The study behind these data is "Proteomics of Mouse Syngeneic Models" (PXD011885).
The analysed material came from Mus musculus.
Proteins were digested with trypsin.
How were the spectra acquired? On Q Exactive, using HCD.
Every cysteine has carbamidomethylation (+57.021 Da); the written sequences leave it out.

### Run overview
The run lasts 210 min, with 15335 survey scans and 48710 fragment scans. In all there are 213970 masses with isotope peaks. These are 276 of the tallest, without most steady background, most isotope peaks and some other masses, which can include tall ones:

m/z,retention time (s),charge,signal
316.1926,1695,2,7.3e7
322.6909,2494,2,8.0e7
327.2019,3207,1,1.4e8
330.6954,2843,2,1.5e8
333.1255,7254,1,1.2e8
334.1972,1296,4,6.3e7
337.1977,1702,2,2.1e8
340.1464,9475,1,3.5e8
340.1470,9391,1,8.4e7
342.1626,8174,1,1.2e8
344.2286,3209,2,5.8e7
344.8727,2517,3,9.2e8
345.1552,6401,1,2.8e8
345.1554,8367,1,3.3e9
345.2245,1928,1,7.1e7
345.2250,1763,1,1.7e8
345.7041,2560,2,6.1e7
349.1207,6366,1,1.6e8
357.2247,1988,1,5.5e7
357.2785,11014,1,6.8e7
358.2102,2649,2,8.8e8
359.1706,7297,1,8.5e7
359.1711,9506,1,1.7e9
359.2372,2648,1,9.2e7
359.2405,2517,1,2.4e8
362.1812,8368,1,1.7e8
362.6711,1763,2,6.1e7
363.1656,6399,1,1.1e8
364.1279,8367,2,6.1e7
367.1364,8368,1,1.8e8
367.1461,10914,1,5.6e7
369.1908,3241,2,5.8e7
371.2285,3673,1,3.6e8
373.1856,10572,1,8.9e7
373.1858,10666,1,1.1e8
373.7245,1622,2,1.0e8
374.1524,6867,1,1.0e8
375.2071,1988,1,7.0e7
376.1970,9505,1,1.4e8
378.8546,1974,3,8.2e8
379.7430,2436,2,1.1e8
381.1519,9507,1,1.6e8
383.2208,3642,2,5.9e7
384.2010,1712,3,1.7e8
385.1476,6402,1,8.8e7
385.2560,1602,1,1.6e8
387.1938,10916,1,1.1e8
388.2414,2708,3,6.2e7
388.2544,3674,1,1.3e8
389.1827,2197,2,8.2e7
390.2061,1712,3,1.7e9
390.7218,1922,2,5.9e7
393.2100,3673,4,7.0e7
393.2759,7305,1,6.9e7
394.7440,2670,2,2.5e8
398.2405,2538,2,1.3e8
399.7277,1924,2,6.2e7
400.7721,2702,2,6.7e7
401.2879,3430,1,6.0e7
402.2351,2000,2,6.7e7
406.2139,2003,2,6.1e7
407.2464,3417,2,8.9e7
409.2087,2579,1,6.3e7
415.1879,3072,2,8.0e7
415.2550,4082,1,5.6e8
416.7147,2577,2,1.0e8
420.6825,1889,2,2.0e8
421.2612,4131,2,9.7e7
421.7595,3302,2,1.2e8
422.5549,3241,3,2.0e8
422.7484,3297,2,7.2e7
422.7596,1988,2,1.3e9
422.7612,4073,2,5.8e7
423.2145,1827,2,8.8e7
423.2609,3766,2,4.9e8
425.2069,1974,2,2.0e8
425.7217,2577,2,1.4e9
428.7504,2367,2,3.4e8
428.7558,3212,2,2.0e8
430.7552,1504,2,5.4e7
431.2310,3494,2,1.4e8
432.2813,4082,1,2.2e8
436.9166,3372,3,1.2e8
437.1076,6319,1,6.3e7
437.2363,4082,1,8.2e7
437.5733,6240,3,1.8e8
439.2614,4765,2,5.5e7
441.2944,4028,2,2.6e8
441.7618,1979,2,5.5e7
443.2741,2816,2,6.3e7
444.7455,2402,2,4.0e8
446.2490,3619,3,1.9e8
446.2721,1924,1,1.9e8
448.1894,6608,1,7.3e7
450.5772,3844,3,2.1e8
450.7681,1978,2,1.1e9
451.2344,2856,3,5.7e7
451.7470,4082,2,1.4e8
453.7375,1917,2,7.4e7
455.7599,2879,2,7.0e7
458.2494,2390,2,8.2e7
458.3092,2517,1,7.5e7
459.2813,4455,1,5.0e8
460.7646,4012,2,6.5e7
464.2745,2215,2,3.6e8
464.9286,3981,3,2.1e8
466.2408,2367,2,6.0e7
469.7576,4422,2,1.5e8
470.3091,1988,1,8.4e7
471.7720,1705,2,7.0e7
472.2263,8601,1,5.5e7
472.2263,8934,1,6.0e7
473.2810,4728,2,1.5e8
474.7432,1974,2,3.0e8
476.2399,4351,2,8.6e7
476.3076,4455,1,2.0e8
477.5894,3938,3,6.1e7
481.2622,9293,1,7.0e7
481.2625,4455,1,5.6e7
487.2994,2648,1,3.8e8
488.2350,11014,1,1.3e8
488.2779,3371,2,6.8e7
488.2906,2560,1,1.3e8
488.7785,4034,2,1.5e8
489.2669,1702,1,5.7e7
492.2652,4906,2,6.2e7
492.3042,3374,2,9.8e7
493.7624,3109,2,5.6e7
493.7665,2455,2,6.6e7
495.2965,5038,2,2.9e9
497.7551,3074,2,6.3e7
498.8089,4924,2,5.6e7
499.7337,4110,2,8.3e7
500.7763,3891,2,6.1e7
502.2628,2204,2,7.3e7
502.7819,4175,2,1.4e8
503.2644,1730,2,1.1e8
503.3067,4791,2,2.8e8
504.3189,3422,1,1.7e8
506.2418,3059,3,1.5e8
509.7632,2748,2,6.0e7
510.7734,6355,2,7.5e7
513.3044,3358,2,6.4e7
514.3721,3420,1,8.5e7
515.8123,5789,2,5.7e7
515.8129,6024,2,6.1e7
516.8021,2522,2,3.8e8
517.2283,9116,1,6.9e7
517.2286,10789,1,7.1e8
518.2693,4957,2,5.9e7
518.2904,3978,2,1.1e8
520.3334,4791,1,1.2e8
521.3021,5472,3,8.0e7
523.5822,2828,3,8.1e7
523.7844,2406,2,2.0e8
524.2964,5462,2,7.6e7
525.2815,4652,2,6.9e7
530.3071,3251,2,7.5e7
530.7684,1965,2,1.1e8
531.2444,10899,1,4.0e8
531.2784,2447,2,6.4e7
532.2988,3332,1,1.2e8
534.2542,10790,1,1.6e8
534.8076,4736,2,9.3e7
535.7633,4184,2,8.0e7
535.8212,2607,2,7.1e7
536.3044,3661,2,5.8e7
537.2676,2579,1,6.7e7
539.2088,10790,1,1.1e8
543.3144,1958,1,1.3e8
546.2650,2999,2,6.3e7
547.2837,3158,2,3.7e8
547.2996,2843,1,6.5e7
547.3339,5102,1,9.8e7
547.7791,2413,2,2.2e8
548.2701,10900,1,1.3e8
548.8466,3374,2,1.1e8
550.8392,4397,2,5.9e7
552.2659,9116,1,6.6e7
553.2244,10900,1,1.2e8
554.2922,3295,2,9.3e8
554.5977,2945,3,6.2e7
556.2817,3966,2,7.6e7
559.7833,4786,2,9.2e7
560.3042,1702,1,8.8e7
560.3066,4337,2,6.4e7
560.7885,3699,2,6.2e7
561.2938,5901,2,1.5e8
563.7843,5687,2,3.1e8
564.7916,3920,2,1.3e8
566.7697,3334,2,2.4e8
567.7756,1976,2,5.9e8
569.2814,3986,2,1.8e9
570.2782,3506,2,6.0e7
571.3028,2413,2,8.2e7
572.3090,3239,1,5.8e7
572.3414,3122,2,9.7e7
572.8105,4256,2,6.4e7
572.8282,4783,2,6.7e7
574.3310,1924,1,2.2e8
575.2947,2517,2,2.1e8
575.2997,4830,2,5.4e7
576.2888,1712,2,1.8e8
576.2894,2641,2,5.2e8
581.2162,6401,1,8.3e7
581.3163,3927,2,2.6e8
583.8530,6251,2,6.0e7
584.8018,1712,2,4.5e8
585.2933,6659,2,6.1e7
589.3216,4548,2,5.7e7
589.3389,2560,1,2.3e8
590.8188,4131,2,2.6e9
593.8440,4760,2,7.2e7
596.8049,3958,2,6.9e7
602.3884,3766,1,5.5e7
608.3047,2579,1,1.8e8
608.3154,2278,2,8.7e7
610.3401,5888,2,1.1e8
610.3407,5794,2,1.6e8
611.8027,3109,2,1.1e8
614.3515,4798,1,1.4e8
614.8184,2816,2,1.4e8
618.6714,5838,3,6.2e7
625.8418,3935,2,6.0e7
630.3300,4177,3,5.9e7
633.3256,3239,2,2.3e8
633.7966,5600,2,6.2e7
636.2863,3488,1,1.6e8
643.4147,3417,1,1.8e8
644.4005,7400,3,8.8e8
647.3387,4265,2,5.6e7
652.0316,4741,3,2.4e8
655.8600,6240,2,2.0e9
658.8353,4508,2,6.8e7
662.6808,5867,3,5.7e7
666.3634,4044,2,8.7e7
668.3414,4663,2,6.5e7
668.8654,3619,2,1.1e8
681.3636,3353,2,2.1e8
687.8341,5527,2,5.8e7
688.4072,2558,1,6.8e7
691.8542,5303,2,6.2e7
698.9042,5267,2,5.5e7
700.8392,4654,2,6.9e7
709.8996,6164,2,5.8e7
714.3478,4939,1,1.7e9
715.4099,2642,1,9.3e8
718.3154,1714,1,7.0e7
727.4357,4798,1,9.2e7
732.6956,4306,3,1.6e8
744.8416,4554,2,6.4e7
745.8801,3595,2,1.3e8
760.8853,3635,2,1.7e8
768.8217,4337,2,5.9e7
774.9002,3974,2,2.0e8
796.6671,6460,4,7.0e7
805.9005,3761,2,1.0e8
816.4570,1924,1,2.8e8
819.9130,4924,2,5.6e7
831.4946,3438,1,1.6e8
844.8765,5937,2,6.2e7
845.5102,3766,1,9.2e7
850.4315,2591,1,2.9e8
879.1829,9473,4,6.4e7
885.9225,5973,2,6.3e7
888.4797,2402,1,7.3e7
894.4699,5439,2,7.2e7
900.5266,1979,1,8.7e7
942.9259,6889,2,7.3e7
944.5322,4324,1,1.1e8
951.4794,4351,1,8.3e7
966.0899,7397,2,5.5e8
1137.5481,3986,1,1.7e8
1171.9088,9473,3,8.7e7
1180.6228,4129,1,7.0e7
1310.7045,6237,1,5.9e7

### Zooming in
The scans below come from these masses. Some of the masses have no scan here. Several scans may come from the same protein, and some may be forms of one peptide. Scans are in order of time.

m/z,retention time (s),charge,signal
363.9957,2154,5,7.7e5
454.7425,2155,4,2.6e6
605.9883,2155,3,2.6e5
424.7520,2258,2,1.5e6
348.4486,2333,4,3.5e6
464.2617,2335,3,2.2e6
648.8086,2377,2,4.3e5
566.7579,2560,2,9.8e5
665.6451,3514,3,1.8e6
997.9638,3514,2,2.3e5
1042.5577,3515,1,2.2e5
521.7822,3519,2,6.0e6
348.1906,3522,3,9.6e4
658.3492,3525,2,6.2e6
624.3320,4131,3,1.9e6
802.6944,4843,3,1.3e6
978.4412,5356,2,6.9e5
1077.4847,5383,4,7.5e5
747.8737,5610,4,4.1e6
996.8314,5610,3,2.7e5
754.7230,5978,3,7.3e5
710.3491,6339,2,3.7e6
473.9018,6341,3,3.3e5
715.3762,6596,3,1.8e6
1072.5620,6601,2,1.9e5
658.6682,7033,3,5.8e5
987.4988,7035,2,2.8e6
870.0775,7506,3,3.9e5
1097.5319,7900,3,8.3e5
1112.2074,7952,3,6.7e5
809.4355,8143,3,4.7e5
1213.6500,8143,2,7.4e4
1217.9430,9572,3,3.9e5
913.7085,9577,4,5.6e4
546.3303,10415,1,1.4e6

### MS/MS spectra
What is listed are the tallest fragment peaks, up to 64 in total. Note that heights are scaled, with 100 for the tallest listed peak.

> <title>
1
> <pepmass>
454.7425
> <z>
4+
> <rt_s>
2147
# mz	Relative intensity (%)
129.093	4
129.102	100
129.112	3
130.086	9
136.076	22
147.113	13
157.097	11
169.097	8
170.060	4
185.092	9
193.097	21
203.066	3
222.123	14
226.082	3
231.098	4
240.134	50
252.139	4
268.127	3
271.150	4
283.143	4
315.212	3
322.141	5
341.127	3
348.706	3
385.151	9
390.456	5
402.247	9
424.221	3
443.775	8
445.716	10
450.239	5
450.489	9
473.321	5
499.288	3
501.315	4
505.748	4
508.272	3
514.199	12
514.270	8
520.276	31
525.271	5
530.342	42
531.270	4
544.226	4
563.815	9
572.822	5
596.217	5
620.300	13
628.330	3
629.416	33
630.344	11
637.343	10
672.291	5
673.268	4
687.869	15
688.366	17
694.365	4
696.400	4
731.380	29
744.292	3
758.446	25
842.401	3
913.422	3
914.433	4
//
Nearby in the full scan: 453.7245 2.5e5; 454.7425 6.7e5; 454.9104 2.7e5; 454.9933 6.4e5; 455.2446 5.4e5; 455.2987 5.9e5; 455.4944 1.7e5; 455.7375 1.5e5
Peptide: EKPSTEEEKEVGGLRK
How sure: confident, 99%
Other possibilities: nothing close
Fragment assignments: 129.102 -> y1-18, 130.086 -> y1-17, 147.113 -> y1, 157.097 -> int(VG), 169.097 -> b3-18^2, 185.092 -> int(PS), 231.098 -> int(TE), 240.134 -> b2-18, 315.212 -> y6^2, 390.456 -> y14^4, 424.221 -> b4-18, 443.775 -> y8^2, 450.239 -> p-18^4, 450.489 -> p-17^4, 473.321 -> y4, 499.288 -> y9-18^2, 520.276 -> y14^3, 525.271 -> b5-18, 530.342 -> y5, 544.226 -> int(PSTEE), 563.815 -> y10-18^2, 572.822 -> y10^2, 628.330 -> y11-18^2, 629.416 -> y6, 637.343 -> y11^2, 673.268 -> int(PSTEEE), 687.869 -> y12^2, 688.366 -> y12^2 iso1, 731.380 -> y13^2, 758.446 -> y7

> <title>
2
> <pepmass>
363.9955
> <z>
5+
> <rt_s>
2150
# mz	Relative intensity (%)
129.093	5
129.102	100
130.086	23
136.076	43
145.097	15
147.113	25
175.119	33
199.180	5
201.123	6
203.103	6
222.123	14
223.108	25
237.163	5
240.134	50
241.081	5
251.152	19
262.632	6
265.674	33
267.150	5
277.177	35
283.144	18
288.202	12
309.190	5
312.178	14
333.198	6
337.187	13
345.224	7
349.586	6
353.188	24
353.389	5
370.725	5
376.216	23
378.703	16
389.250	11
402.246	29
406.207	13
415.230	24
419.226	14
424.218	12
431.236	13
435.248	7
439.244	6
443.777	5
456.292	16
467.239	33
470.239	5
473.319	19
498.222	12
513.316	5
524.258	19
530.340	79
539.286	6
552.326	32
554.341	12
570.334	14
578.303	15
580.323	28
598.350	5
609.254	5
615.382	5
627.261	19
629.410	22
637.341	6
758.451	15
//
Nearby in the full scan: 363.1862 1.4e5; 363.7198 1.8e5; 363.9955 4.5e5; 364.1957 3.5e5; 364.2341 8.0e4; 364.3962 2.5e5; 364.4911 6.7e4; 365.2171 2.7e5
The same neutral mass as scan 1, at another charge and at about the same time. Shared peaks include that scan's y1, y4, y5, y6, y7, y8^2 and y11^2.
Peptide: EKPSTEEEKEVGGLRK
How sure: fairly confident, 90%
Other possibilities: nothing close
Fragment assignments: 129.102 -> y1-18, 130.086 -> y1-17, 147.113 -> y1, 237.163 -> y4^2, 240.134 -> b2-18, 265.674 -> y5^2, 337.187 -> b3-18, 370.725 -> y7-18^2, 424.218 -> b4-18, 443.777 -> y8^2, 456.292 -> y4-17, 473.319 -> y4, 513.316 -> y5-17, 530.340 -> y5, 629.410 -> y6, 637.341 -> y11^2, 758.451 -> y7

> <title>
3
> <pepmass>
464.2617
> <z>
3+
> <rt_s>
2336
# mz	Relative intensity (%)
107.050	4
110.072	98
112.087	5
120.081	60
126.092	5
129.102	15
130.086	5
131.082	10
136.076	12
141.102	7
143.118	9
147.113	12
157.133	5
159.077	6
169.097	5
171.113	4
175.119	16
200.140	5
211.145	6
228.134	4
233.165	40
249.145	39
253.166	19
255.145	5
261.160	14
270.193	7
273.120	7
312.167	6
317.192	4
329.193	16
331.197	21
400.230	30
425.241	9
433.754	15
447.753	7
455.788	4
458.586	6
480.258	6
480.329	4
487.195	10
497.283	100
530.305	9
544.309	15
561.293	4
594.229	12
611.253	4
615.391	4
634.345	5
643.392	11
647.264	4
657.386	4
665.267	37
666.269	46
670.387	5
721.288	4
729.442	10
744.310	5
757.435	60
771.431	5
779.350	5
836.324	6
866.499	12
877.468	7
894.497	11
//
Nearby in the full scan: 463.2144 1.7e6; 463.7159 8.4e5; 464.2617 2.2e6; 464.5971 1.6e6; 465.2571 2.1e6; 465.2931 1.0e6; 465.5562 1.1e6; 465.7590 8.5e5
Peptide: LRPLYNHPAGPR
How sure: confident, 99%
Other possibilities: nothing close
Fragment assignments: 110.072 -> Imm-H, 112.087 -> Imm-R-17, 136.076 -> Imm-Y, 141.102 -> int(PA-28), 169.097 -> int(PA), 175.119 -> y1, 211.145 -> int(PL), 249.145 -> y5^2, 253.166 -> b2-17, 255.145 -> y2-17, 270.193 -> b2, 312.167 -> y3-17, 329.193 -> y3, 400.230 -> y4, 447.753 -> b7^2, 458.586 -> p-17^3, 480.258 -> y5-17, 480.329 -> b4, 497.283 -> y5, 530.305 -> int(RPLY), 561.293 -> y10^2, 634.345 -> y6, 643.392 -> b5, 729.442 -> a6, 757.435 -> b6, 866.499 -> a7, 877.468 -> b7-17, 894.497 -> b7

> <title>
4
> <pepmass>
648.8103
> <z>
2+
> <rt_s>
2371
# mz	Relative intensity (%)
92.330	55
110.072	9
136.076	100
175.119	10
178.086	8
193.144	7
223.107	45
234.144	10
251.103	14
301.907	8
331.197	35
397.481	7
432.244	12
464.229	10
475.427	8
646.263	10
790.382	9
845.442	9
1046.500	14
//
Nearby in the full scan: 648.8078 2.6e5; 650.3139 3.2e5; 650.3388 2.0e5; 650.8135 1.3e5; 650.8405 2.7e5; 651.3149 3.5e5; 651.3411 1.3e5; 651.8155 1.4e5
Peptide: YSSNGNLETPSK
How sure: fairly confident, 90%
Other possibilities: nothing close
Fragment assignments: 136.076 -> Imm-Y, 223.107 -> a2, 234.144 -> y2, 251.103 -> b2, 331.197 -> y3, 432.244 -> y4, 845.442 -> y8, 1046.500 -> y10

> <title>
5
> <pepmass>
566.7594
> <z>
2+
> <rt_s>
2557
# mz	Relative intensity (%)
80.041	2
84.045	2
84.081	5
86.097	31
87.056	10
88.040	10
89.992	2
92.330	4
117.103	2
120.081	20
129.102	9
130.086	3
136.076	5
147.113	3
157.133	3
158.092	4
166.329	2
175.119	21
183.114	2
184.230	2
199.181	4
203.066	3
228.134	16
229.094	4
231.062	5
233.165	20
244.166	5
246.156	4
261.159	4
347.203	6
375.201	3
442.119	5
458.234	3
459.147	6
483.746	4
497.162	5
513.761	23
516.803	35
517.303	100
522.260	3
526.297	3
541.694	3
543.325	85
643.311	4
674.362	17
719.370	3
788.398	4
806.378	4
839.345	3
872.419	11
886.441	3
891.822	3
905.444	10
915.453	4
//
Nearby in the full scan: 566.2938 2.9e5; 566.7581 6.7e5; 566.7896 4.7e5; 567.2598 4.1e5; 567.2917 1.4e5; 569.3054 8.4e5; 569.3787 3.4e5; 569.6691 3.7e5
Peptide: DDNNMPVTAR
How sure: confident, 99%
Other possibilities: nothing close
Fragment assignments: 87.056 -> Imm-N, 88.040 -> a1, 158.092 -> y1-17, 175.119 -> y1, 203.066 -> a2, 231.062 -> b2, 246.156 -> y2, 347.203 -> y3, 442.119 -> b4-17, 459.147 -> b4, 526.297 -> y5-17, 543.325 -> y5, 674.362 -> y6

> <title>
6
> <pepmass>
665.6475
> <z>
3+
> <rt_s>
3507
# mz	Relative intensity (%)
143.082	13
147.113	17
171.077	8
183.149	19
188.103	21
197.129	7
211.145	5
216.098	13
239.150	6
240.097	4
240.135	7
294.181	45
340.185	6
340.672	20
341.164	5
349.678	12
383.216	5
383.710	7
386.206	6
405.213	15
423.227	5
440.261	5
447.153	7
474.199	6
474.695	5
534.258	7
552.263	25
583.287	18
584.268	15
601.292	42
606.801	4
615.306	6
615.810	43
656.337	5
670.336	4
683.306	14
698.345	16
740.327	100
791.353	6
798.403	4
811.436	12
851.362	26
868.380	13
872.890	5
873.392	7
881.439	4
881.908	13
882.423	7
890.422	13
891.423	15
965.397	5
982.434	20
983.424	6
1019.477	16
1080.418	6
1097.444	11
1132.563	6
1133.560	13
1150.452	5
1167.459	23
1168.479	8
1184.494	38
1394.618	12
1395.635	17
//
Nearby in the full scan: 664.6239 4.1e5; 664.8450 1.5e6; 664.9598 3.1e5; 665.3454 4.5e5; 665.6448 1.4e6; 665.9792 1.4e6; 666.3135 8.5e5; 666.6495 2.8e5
Peptide: NTQKEPISDNQGMEEFK
How sure: confident, 99%
Other possibilities: nothing close
Fragment assignments: 147.113 -> y1, 183.149 -> int(PI-28), 188.103 -> a2, 211.145 -> int(PI), 216.098 -> b2, 294.181 -> y2, 340.185 -> int(EPI), 340.672 -> b6-18^2, 341.164 -> b6-17^2, 349.678 -> b6^2, 386.206 -> int(QKE), 405.213 -> y3-18, 423.227 -> y3, 447.153 -> int(GMEE), 534.258 -> y4-18, 552.263 -> y4, 583.287 -> b5-18, 584.268 -> b5-17, 601.292 -> b5, 683.306 -> y5, 698.345 -> b6, 740.327 -> y6, 811.436 -> b7, 851.362 -> b15^2, 868.380 -> y7, 881.439 -> b8-17, 881.908 -> y15-17^2, 890.422 -> y15^2, 965.397 -> y8-17, 982.434 -> y8, 1080.418 -> y9-17, 1097.444 -> y9, 1167.459 -> y10-17, 1184.494 -> y10, 1394.618 -> y12

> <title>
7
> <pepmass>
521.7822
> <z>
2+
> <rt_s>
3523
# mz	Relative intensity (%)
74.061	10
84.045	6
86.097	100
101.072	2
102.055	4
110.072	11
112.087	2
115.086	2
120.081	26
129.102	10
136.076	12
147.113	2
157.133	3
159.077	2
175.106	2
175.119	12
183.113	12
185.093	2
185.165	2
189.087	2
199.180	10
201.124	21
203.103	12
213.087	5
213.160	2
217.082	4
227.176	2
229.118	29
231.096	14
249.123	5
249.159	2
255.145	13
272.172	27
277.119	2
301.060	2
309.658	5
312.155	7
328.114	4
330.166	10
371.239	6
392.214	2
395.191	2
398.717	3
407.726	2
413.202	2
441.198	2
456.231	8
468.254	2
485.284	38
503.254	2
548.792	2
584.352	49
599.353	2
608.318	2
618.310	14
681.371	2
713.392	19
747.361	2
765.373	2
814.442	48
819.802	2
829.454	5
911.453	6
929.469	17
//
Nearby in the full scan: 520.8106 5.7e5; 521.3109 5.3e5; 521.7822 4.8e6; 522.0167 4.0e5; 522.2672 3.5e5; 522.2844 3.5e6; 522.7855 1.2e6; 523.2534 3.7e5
Peptide: LDTEVNVPR
How sure: confident, 99%
Other possibilities: nothing close
Fragment assignments: 74.061 -> Imm-T, 84.045 -> Imm-E-18, 86.097 -> Imm-L/I, 102.055 -> Imm-E, 112.087 -> Imm-R-17, 175.119 -> y1, 189.087 -> int(DT-28), 201.124 -> a2, 203.103 -> int(TE-28), 213.087 -> int(TE-18), 217.082 -> int(DT), 229.118 -> b2, 231.096 -> int(TE), 255.145 -> y2-17, 272.172 -> y2, 312.155 -> b3-18, 330.166 -> b3, 371.239 -> y3, 398.717 -> y7-18^2, 407.726 -> y7^2, 441.198 -> b4-18, 456.231 -> y8-18^2, 468.254 -> y4-17, 485.284 -> y4, 584.352 -> y5, 713.392 -> y6, 814.442 -> y7, 911.453 -> y8-18, 929.469 -> y8

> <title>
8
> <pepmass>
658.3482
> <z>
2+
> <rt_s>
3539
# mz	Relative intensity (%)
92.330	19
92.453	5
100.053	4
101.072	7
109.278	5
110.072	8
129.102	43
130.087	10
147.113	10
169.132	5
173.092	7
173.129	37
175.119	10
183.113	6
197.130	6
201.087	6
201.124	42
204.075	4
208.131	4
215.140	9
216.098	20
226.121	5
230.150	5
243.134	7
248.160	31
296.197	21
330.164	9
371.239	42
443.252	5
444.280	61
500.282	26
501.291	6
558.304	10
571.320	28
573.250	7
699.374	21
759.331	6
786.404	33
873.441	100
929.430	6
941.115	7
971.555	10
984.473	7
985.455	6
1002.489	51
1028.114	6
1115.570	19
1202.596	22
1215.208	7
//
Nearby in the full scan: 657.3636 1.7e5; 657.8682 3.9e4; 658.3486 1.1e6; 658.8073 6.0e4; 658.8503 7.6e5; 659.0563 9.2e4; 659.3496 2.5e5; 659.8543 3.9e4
Peptide: ISLESSQAEPVR
How sure: confident, 99%
Other possibilities: nothing close
Fragment assignments: 101.072 -> Imm-Q, 169.132 -> int(PV-28), 173.092 -> int(AE-28), 173.129 -> a2, 175.119 -> y1, 183.113 -> b2-18, 197.130 -> int(PV), 201.087 -> int(AE), 201.124 -> b2, 215.140 -> int(LE-28), 216.098 -> int(SQ), 243.134 -> int(LE), 296.197 -> b3-18, 330.164 -> int(SLE), 371.239 -> y3, 443.252 -> b4, 500.282 -> y4, 571.320 -> y5, 699.374 -> y6, 786.404 -> y7, 873.441 -> y8, 984.473 -> y9-18, 985.455 -> y9-17, 1002.489 -> y9, 1115.570 -> y10, 1202.596 -> y11

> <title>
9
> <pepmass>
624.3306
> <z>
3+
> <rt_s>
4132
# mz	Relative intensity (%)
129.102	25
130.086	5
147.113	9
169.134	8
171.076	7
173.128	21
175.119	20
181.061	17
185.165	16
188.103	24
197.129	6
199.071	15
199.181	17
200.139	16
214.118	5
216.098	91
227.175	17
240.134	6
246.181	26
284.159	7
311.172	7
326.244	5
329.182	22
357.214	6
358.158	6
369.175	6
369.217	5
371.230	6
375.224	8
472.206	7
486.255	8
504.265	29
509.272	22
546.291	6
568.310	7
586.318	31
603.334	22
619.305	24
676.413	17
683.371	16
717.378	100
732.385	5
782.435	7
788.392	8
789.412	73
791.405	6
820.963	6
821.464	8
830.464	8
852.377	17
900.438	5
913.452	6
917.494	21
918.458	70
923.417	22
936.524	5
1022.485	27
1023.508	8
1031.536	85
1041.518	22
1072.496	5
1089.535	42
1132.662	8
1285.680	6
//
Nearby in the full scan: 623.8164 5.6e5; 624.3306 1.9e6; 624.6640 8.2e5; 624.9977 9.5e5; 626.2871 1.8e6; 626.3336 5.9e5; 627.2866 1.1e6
Peptide: NTLKEPVGDSINVEEVK
How sure: confident, 99%
Other possibilities: nothing close
Fragment assignments: 129.102 -> y1-18, 130.086 -> y1-17, 147.113 -> y1, 169.134 -> int(PV-28), 188.103 -> a2, 197.129 -> int(PV), 199.071 -> b2-17, 214.118 -> int(NV), 216.098 -> b2, 246.181 -> y2, 311.172 -> b3-18, 329.182 -> b3, 357.214 -> y3-18, 358.158 -> int(VEE), 369.175 -> int(PVGD), 371.230 -> int(LKE), 375.224 -> y3, 472.206 -> int(NVEE), 486.255 -> y4-18, 504.265 -> y4, 568.310 -> b5-18, 586.318 -> b5, 603.334 -> y5, 683.371 -> b6, 717.378 -> y6, 782.435 -> b7, 830.464 -> y7, 917.494 -> y8, 1023.508 -> b10-18, 1041.518 -> b10, 1089.535 -> y10
Likely co-fragmented peptide: SQLEGLEESVR, 2+, precursor 623.81. Ions: 175.119 -> y1, 619.305 -> y5, 732.385 -> y6, 789.412 -> y7, 918.458 -> y8, 1031.536 -> y9

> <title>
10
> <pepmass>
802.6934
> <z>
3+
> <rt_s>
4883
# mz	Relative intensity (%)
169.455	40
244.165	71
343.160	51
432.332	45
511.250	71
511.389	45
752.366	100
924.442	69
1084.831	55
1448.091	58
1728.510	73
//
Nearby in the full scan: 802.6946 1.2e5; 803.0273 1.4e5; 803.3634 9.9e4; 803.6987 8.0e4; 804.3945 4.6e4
Peptide: SPGTPAPVQEENDCTAFMETPK
How sure: tentative, 60%
Other possibilities: other [tentative, 40%]
Fragment assignments: 244.165 -> y2, 343.160 -> b4, 511.250 -> b6, 752.366 -> y6, 924.442 -> y8

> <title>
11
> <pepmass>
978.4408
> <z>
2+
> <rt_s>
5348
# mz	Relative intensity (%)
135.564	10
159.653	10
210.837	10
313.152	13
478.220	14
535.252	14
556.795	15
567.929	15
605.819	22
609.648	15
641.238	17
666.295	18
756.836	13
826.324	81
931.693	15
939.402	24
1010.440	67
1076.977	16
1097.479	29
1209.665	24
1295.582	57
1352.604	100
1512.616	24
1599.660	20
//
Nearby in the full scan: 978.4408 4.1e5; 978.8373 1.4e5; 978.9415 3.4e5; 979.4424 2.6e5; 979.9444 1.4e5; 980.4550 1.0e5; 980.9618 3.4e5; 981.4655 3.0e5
Peptide: unassigned

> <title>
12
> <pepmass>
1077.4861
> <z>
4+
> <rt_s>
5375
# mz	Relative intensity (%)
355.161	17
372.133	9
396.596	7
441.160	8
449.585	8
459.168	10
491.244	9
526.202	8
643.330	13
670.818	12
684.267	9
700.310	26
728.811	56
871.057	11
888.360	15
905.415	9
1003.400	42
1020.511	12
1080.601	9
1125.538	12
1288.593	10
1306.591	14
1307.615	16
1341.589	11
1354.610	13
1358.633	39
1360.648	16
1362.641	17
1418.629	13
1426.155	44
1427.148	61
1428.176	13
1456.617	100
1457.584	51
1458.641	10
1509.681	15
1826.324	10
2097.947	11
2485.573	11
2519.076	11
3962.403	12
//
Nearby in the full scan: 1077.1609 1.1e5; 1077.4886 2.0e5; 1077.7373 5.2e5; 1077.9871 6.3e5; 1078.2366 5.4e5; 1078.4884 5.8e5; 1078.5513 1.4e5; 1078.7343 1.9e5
Peptide: GPIQTLGHTDESASDKGPTQMPCNSLQPEQVDSFQSS[+79.9663]PR
How sure: tentative, 40%
Other possibilities: GPIQTLGHTDESASDKGPTQMPCNSLQPEQVDSFQS[+79.9663]SPR [doubtful, 15%]; other [tentative, 45%]
Localization is not certain.
Fragment assignments under the best match: 355.161 -> int(QPE), 372.133 -> int(PCN), 459.168 -> int(PCNS), 526.202 -> y4, 700.310 -> int(PCNSLQ), 728.811 -> y12^2, 888.360 -> y7, 905.415 -> y8-98, 1020.511 -> b10, 1307.615 -> b13, 1358.633 -> y12-98, 1426.155 -> b27^2, 1456.617 -> y12, 1509.681 -> b15

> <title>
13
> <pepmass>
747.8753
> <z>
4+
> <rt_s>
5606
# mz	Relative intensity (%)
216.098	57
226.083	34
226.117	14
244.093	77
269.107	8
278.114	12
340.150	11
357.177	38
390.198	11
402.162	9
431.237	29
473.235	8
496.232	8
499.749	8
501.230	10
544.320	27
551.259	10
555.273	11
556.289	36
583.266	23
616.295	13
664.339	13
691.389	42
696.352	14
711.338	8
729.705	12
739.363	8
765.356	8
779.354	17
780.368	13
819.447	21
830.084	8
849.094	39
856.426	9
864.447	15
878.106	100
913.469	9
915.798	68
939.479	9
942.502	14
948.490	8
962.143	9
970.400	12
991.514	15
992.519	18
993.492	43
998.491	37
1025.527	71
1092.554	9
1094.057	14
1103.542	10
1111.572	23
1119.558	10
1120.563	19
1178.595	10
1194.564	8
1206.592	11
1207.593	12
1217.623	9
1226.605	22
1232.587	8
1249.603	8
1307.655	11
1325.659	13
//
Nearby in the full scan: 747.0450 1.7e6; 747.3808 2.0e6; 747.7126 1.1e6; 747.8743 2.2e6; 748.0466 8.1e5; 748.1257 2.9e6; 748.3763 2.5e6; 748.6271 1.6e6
Peptide: NELSGGIMHPQISGEIVDLPREPEGEGK
How sure: confident, 99%
Other possibilities: nothing close
Fragment assignments: 216.098 -> a2, 226.083 -> b2-18, 226.117 -> int(PQ), 244.093 -> b2, 269.107 -> int(MH), 340.150 -> b3-17, 357.177 -> b3, 390.198 -> y4, 473.235 -> a5, 499.749 -> y9^2, 501.230 -> b5, 556.289 -> y10^2, 616.295 -> y6, 711.338 -> b14^2, 729.705 -> y20^3, 830.084 -> y23^3, 849.094 -> y24^3, 856.426 -> y16^2, 878.106 -> y25^3, 915.798 -> y26^3, 998.491 -> y9, 1025.527 -> y19^2, 1094.057 -> y20^2, 1111.572 -> y10, 1178.595 -> b22-17^2, 1207.593 -> y22-17^2, 1226.605 -> y11, 1307.655 -> y12-18, 1325.659 -> y12

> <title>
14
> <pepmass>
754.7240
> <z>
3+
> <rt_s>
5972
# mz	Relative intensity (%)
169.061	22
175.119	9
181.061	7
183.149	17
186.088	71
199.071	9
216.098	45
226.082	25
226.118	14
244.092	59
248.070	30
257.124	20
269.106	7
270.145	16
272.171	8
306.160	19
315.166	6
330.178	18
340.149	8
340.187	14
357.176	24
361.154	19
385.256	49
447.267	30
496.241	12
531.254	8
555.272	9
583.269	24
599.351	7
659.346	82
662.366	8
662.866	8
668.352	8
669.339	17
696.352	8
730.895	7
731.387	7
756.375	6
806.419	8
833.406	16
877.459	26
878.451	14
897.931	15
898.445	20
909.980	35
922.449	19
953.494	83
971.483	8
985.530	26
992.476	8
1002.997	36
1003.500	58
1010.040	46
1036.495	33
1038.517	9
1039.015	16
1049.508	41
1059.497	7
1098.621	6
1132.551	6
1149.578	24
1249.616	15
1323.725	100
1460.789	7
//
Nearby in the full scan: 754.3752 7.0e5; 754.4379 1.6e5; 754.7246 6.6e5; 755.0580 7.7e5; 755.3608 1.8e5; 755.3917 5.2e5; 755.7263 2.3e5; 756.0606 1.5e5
Compared with scan 13, this peptide measures about 726.32 Da lighter. The peaks in common include scan 13's b2 and b3. Shifted by that mass, divided by the ion's charge: that scan's y9 to 272.171 (y2 here), y10 to 385.256 (y3 here), y12 to 599.351 (y5 here), y19^2 to 662.366 (y12^2 here), y20^2 to 730.895 (y13^2 here).
Peptide: NELSGGIMHPQISGEIVDLPR
How sure: confident, 99%
Other possibilities: nothing close
Fragment assignments: 175.119 -> y1, 216.098 -> a2, 226.082 -> b2-18, 226.118 -> int(PQ), 244.092 -> b2, 269.106 -> int(MH), 272.171 -> y2, 315.166 -> int(LSGG), 340.149 -> b3-17, 357.176 -> b3, 385.256 -> y3, 599.351 -> y5, 662.366 -> y12^2, 662.866 -> y12^2 iso1, 730.895 -> y13^2, 909.980 -> y17^2, 953.494 -> y18^2, 985.530 -> y9, 1010.040 -> y19^2, 1036.495 -> b10, 1098.621 -> y10, 1323.725 -> y12, 1460.789 -> y13

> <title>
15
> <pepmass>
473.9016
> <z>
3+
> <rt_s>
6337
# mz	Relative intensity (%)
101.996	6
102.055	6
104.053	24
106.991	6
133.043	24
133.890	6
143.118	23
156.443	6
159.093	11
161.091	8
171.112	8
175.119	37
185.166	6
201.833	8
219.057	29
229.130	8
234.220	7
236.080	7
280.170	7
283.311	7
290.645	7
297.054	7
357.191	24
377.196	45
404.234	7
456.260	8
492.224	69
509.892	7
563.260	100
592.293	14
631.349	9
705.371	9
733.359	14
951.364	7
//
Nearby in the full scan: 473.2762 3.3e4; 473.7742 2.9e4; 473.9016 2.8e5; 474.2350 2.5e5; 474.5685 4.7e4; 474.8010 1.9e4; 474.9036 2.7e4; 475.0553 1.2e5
Peptide: WGLVCAGLADMAR
How sure: confident, 99%
Other possibilities: nothing close
Fragment assignments: 104.053 -> Imm-M, 133.043 -> Imm-C(cam), 143.118 -> int(GL-28), 159.093 -> Imm-W, 171.112 -> int(GL), 175.119 -> y1, 229.130 -> y2-17, 357.191 -> b3, 377.196 -> y3, 456.260 -> b4, 492.224 -> y4, 563.260 -> y5, 733.359 -> y7

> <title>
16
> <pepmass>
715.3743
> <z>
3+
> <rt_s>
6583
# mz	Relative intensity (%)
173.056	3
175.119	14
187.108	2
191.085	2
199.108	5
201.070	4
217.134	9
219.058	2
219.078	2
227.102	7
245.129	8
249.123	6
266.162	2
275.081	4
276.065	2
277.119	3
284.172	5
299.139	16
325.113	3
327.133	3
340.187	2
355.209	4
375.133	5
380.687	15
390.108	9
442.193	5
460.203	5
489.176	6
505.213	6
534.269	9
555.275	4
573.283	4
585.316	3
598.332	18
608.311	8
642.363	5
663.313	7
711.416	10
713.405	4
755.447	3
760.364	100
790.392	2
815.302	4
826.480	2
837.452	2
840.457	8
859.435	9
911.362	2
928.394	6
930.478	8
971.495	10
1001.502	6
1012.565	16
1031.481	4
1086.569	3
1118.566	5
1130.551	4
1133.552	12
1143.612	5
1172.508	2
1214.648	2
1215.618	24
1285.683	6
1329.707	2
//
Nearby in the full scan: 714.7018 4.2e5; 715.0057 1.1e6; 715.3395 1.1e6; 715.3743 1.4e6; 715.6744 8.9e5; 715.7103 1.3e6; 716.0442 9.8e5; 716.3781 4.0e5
Peptide: GDTSVLKPTLMAAVPEIMDR
How sure: confident, 99%
Other possibilities: nothing close
Fragment assignments: 173.056 -> b2, 175.119 -> y1, 187.108 -> int(SV), 199.108 -> int(PT), 227.102 -> int(PE), 340.187 -> int(PEI), 380.687 -> y6^2, 442.193 -> b5-18, 460.203 -> b5, 534.269 -> y4, 555.275 -> b6-18, 573.283 -> b6, 663.313 -> y5, 760.364 -> y6, 859.435 -> y7, 930.478 -> y8, 1001.502 -> y9, 1012.565 -> b10, 1143.612 -> b11, 1214.648 -> b12, 1285.683 -> b13
Likely co-fragmented peptide: YYNCDVLPFMEIGSVAHK, 3+, precursor 715.01. Ions: 284.172 -> y2, 327.133 -> b2, 355.209 -> y3, 598.332 -> y6, 711.416 -> y7, 815.302 -> b6, 840.457 -> y8, 971.495 -> y9, 1118.566 -> y10, 1172.508 -> b9, 1215.618 -> y11

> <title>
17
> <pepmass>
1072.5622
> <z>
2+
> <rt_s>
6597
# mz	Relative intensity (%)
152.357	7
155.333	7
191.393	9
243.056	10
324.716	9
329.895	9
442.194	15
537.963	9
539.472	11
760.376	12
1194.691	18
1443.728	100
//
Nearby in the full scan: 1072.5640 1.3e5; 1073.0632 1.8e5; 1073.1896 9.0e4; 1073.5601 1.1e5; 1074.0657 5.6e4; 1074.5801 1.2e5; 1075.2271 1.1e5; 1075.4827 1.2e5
Peptide: GDTSVLKPTLMAAVPEIMDR
How sure: tentative, 60%
Other possibilities: other [tentative, 40%]
Fragment assignments: 442.194 -> b5-18, 760.376 -> y6, 1443.728 -> y13

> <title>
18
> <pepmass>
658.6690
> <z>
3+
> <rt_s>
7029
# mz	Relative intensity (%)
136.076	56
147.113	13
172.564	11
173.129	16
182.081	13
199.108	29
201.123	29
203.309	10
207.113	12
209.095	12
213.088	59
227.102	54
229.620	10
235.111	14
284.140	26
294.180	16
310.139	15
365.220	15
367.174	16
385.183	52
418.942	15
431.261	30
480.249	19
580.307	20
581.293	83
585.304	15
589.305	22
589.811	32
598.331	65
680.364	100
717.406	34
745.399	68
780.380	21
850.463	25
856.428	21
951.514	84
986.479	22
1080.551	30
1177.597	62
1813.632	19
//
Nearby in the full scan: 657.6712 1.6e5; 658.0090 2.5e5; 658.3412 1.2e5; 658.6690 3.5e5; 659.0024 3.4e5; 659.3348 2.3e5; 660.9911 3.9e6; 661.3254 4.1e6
Peptide: LSPDPWTPETGLVTDAFK
How sure: confident, 99%
Other possibilities: nothing close
Fragment assignments: 147.113 -> y1, 173.129 -> a2, 199.108 -> int(TP), 201.123 -> b2, 213.088 -> int(PD), 227.102 -> int(PE), 284.140 -> int(PW), 294.180 -> y2, 310.139 -> int(PDP), 365.220 -> y3, 480.249 -> y4, 580.307 -> y11-18^2, 581.293 -> y5, 589.305 -> y11^2, 589.811 -> y11^2 iso1, 680.364 -> y6, 850.463 -> y8, 951.514 -> y9, 1080.551 -> y10, 1177.597 -> y11

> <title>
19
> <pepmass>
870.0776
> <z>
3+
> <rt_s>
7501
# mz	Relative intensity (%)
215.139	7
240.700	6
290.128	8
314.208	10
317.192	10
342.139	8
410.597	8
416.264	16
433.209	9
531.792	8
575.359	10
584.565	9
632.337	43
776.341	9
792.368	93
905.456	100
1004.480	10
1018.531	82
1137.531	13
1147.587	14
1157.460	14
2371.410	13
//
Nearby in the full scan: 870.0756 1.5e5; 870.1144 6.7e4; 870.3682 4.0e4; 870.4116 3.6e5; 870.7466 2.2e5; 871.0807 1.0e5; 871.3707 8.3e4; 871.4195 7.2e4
Peptide: TTTFFQFCNADSGILLCTDVAAR
How sure: fairly confident, 90%
Other possibilities: nothing close
Fragment assignments: 317.192 -> y3, 416.264 -> y4, 433.209 -> b4-18, 632.337 -> y6, 792.368 -> y7, 905.456 -> y8, 1018.531 -> y9

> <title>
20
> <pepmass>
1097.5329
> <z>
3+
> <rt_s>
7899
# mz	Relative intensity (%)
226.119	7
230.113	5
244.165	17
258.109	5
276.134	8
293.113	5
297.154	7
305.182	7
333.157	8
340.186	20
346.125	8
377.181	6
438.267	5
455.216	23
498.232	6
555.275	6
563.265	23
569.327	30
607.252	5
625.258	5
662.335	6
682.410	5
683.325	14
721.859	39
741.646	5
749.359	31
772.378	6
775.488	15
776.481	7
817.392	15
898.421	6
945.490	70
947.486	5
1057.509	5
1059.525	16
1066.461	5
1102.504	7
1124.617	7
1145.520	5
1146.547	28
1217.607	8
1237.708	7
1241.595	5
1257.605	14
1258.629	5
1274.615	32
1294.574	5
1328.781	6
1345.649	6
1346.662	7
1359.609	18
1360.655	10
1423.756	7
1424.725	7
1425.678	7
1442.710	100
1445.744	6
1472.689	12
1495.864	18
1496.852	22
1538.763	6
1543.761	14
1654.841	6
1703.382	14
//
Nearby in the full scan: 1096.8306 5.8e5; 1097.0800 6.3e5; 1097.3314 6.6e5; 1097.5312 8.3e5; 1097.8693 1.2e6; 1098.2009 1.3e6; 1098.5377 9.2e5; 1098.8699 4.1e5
Peptide: SQPLEDLDGFQELFQTPAGASNPVSVEESAK
How sure: confident, 99%
Other possibilities: nothing close
Fragment assignments: 226.119 -> int(QP), 230.113 -> int(QT), 258.109 -> int(QE), 276.134 -> int(FQ), 297.154 -> int(PAGA), 305.182 -> y3, 333.157 -> int(GFQ), 340.186 -> int(PLE), 346.125 -> int(EES), 377.181 -> int(FQT), 455.216 -> int(PLED), 498.232 -> int(PAGASN), 555.275 -> b5, 563.265 -> y5, 662.335 -> y6, 683.325 -> int(PLEDLD), 721.859 -> y15^2, 749.359 -> y7, 772.378 -> y16^2, 898.421 -> b8, 945.490 -> y9, 1059.525 -> y10, 1102.504 -> b10, 1146.547 -> y11, 1217.607 -> y12, 1257.605 -> y13-17, 1274.615 -> y13, 1345.649 -> y14, 1346.662 -> y14 iso1, 1359.609 -> b12, 1424.725 -> y15-18, 1425.678 -> y15-17, 1442.710 -> y15, 1472.689 -> b13, 1543.761 -> y16
Likely co-fragmented peptide: EYFGQFGEIEAIELPIDPK, 2+, precursor 1098.05. Ions: 244.165 -> y2, 293.113 -> b2, 569.327 -> y5, 625.258 -> b5, 682.410 -> y6, 1124.617 -> y10, 1237.708 -> y11

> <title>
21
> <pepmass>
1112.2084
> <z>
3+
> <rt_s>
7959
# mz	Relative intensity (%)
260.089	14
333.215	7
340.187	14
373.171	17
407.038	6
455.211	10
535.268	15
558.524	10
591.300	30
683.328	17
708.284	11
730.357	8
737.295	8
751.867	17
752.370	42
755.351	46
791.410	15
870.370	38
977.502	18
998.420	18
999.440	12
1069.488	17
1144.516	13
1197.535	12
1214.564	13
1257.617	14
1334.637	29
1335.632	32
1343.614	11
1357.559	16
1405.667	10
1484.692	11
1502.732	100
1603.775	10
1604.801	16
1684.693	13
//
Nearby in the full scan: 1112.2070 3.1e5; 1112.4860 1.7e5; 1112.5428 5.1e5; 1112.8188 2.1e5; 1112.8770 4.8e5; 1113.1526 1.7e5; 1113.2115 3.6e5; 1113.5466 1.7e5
Peptide: AQPLEDLDGFQELFQTPAGANDSVTVEESVK
How sure: fairly confident, 90%
Other possibilities: nothing close
Fragment assignments: 333.215 -> y3, 340.187 -> int(PLE), 455.211 -> int(PLED), 591.300 -> y5, 751.867 -> y15^2, 791.410 -> y7, 977.502 -> y9, 1069.488 -> b10-17, 1197.535 -> b11-17, 1214.564 -> b11, 1334.637 -> y13, 1335.632 -> y13 iso1, 1343.614 -> b12, 1405.667 -> y14, 1502.732 -> y15, 1603.775 -> b14

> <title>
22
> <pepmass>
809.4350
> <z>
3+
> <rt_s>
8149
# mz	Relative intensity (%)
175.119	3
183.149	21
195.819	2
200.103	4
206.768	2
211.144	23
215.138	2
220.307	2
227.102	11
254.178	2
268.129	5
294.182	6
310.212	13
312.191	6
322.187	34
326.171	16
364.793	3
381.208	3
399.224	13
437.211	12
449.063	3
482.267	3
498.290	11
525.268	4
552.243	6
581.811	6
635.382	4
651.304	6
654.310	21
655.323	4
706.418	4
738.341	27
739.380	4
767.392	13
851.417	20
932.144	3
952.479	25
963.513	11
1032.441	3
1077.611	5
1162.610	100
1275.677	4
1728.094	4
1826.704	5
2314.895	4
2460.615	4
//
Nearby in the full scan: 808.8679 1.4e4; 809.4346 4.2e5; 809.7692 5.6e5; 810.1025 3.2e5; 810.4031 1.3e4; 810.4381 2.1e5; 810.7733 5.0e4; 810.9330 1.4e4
Peptide: STPLVPEVAQEIPLTLSVDDFR
How sure: confident, 99%
Other possibilities: nothing close
Fragment assignments: 175.119 -> y1, 183.149 -> int(PL-28), 200.103 -> int(AQ), 211.144 -> int(PL), 215.138 -> int(LT), 227.102 -> int(PE), 268.129 -> b3-18, 294.182 -> int(TPL-18), 310.212 -> int(PLV), 312.191 -> int(TPL), 322.187 -> y2, 326.171 -> int(VPE), 381.208 -> b4-18, 399.224 -> b4, 437.211 -> y3, 498.290 -> b5, 525.268 -> int(PEVAQ), 552.243 -> y4, 581.811 -> y10^2, 651.304 -> y5, 654.310 -> int(PEVAQE), 738.341 -> y6, 851.417 -> y7, 952.479 -> y8, 1162.610 -> y10, 1275.677 -> y11

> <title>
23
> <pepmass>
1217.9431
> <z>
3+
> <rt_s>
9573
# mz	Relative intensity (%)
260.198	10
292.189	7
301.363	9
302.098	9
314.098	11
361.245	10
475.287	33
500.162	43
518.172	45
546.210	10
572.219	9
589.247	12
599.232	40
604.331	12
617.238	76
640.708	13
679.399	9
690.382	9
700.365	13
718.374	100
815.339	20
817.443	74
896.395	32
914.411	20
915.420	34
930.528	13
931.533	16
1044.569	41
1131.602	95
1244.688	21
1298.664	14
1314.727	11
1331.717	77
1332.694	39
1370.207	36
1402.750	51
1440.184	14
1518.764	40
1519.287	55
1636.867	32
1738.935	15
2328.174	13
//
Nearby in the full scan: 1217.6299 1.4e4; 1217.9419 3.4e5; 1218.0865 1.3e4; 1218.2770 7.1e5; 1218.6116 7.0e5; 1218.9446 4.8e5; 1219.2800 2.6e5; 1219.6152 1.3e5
Peptide: ADDSEVPSLPLGLTGAFEDTSFASLSNLVNENTLK
How sure: confident, 99%
Other possibilities: nothing close
Fragment assignments: 260.198 -> y2, 302.098 -> b3, 361.245 -> y3, 475.287 -> y4, 500.162 -> b5-18, 518.172 -> b5, 589.247 -> a6, 599.232 -> b6-18, 604.331 -> y5, 617.238 -> b6, 700.365 -> y6-18, 718.374 -> y6, 817.443 -> y7, 896.395 -> b9-18, 914.411 -> b9, 930.528 -> y8, 1044.569 -> y9, 1131.602 -> y10, 1244.688 -> y11, 1331.717 -> y12, 1402.750 -> y13, 1636.867 -> y15

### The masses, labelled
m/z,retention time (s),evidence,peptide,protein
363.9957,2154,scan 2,EKPSTEEEKEVGGLRK,Slc39a7
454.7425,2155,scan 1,EKPSTEEEKEVGGLRK,Slc39a7
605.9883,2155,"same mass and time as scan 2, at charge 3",EKPSTEEEKEVGGLRK,Slc39a7
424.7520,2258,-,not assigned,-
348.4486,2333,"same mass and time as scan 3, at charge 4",LRPLYNHPAGPR,Mpc2
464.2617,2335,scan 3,LRPLYNHPAGPR,Mpc2
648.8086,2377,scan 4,YSSNGNLETPSK,Ocln
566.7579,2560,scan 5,DDNNMPVTAR,Prdx6
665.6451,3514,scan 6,NTQKEPISDNQGMEEFK,Mki67
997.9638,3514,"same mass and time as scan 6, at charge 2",NTQKEPISDNQGMEEFK,Mki67
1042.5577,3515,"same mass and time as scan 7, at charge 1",LDTEVNVPR,Mki67
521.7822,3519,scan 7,LDTEVNVPR,Mki67
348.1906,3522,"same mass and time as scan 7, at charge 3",LDTEVNVPR,Mki67
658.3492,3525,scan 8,ISLESSQAEPVR,Mki67
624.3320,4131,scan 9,NTLKEPVGDSINVEEVK,Mki67
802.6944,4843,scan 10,SPGTPAPVQEENDCTAFMETPK (uncertain),"Mki67, if the peptide is right"
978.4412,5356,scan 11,not assigned,-
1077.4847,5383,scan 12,GPIQTLGHTDESASDKGPTQMPCNSLQPEQVDSFQSS[+79.9663]PR (only a guess),"Mki67, if the peptide is right"
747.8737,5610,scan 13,NELSGGIMHPQISGEIVDLPREPEGEGK,Mki67
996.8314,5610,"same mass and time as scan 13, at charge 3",NELSGGIMHPQISGEIVDLPREPEGEGK,Mki67
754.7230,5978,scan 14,NELSGGIMHPQISGEIVDLPR,Mki67
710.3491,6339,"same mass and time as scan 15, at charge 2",WGLVCAGLADMAR,Mpc2
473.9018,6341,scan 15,WGLVCAGLADMAR,Mpc2
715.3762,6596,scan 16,GDTSVLKPTLMAAVPEIMDR,Acsl3
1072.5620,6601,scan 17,GDTSVLKPTLMAAVPEIMDR (uncertain),"Acsl3, if the peptide is right"
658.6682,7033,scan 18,LSPDPWTPETGLVTDAFK,Acsl3
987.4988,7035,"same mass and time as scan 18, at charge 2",LSPDPWTPETGLVTDAFK,Acsl3
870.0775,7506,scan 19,TTTFFQFCNADSGILLCTDVAAR,Ddx18
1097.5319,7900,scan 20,SQPLEDLDGFQELFQTPAGASNPVSVEESAK,Mki67
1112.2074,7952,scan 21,AQPLEDLDGFQELFQTPAGANDSVTVEESVK,Mki67
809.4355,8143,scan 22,STPLVPEVAQEIPLTLSVDDFR,Ocln
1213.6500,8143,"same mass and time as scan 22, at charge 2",STPLVPEVAQEIPLTLSVDDFR,Ocln
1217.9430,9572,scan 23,ADDSEVPSLPLGLTGAFEDTSFASLSNLVNENTLK,Ddx18
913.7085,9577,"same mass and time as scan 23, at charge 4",ADDSEVPSLPLGLTGAFEDTSFASLSNLVNENTLK,Ddx18
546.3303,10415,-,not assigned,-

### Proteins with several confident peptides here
- Scans 3 and 15: 2 peptides of Mitochondrial pyruvate carrier 2 (Mpc2, Q9D023). These scans cover residues 28-39 and 50-62 of its 127 residues.
- Scans 4 and 22: 2 peptides of Occludin (Ocln, Q61146). These scans cover residues 342-363 and 367-378 of its 521 residues.
- Scans 6, 7, 8, 9, 13, 14, 20 and 21: 8 peptides of Proliferation marker protein Ki-67 (Mki67, E9PVX6). These scans cover residues 2030-2060, 2268-2310, 2452-2479, 2492-2500, 2585-2601 and 2691-2707 of its 3177 residues. Scans 10 and 12 may belong here too.
- Scans 16 and 18: 2 peptides of Fatty acid CoA ligase Acsl3 (Acsl3, Q9CZW4). These scans cover residues 370-389 and 682-699 of its 720 residues. Scan 17 may belong here too.
- Scans 19 and 23: 2 peptides of ATP-dependent RNA helicase DDX18 (Ddx18, Q8K363). These scans cover residues 148-182 and 455-477 of its 660 residues.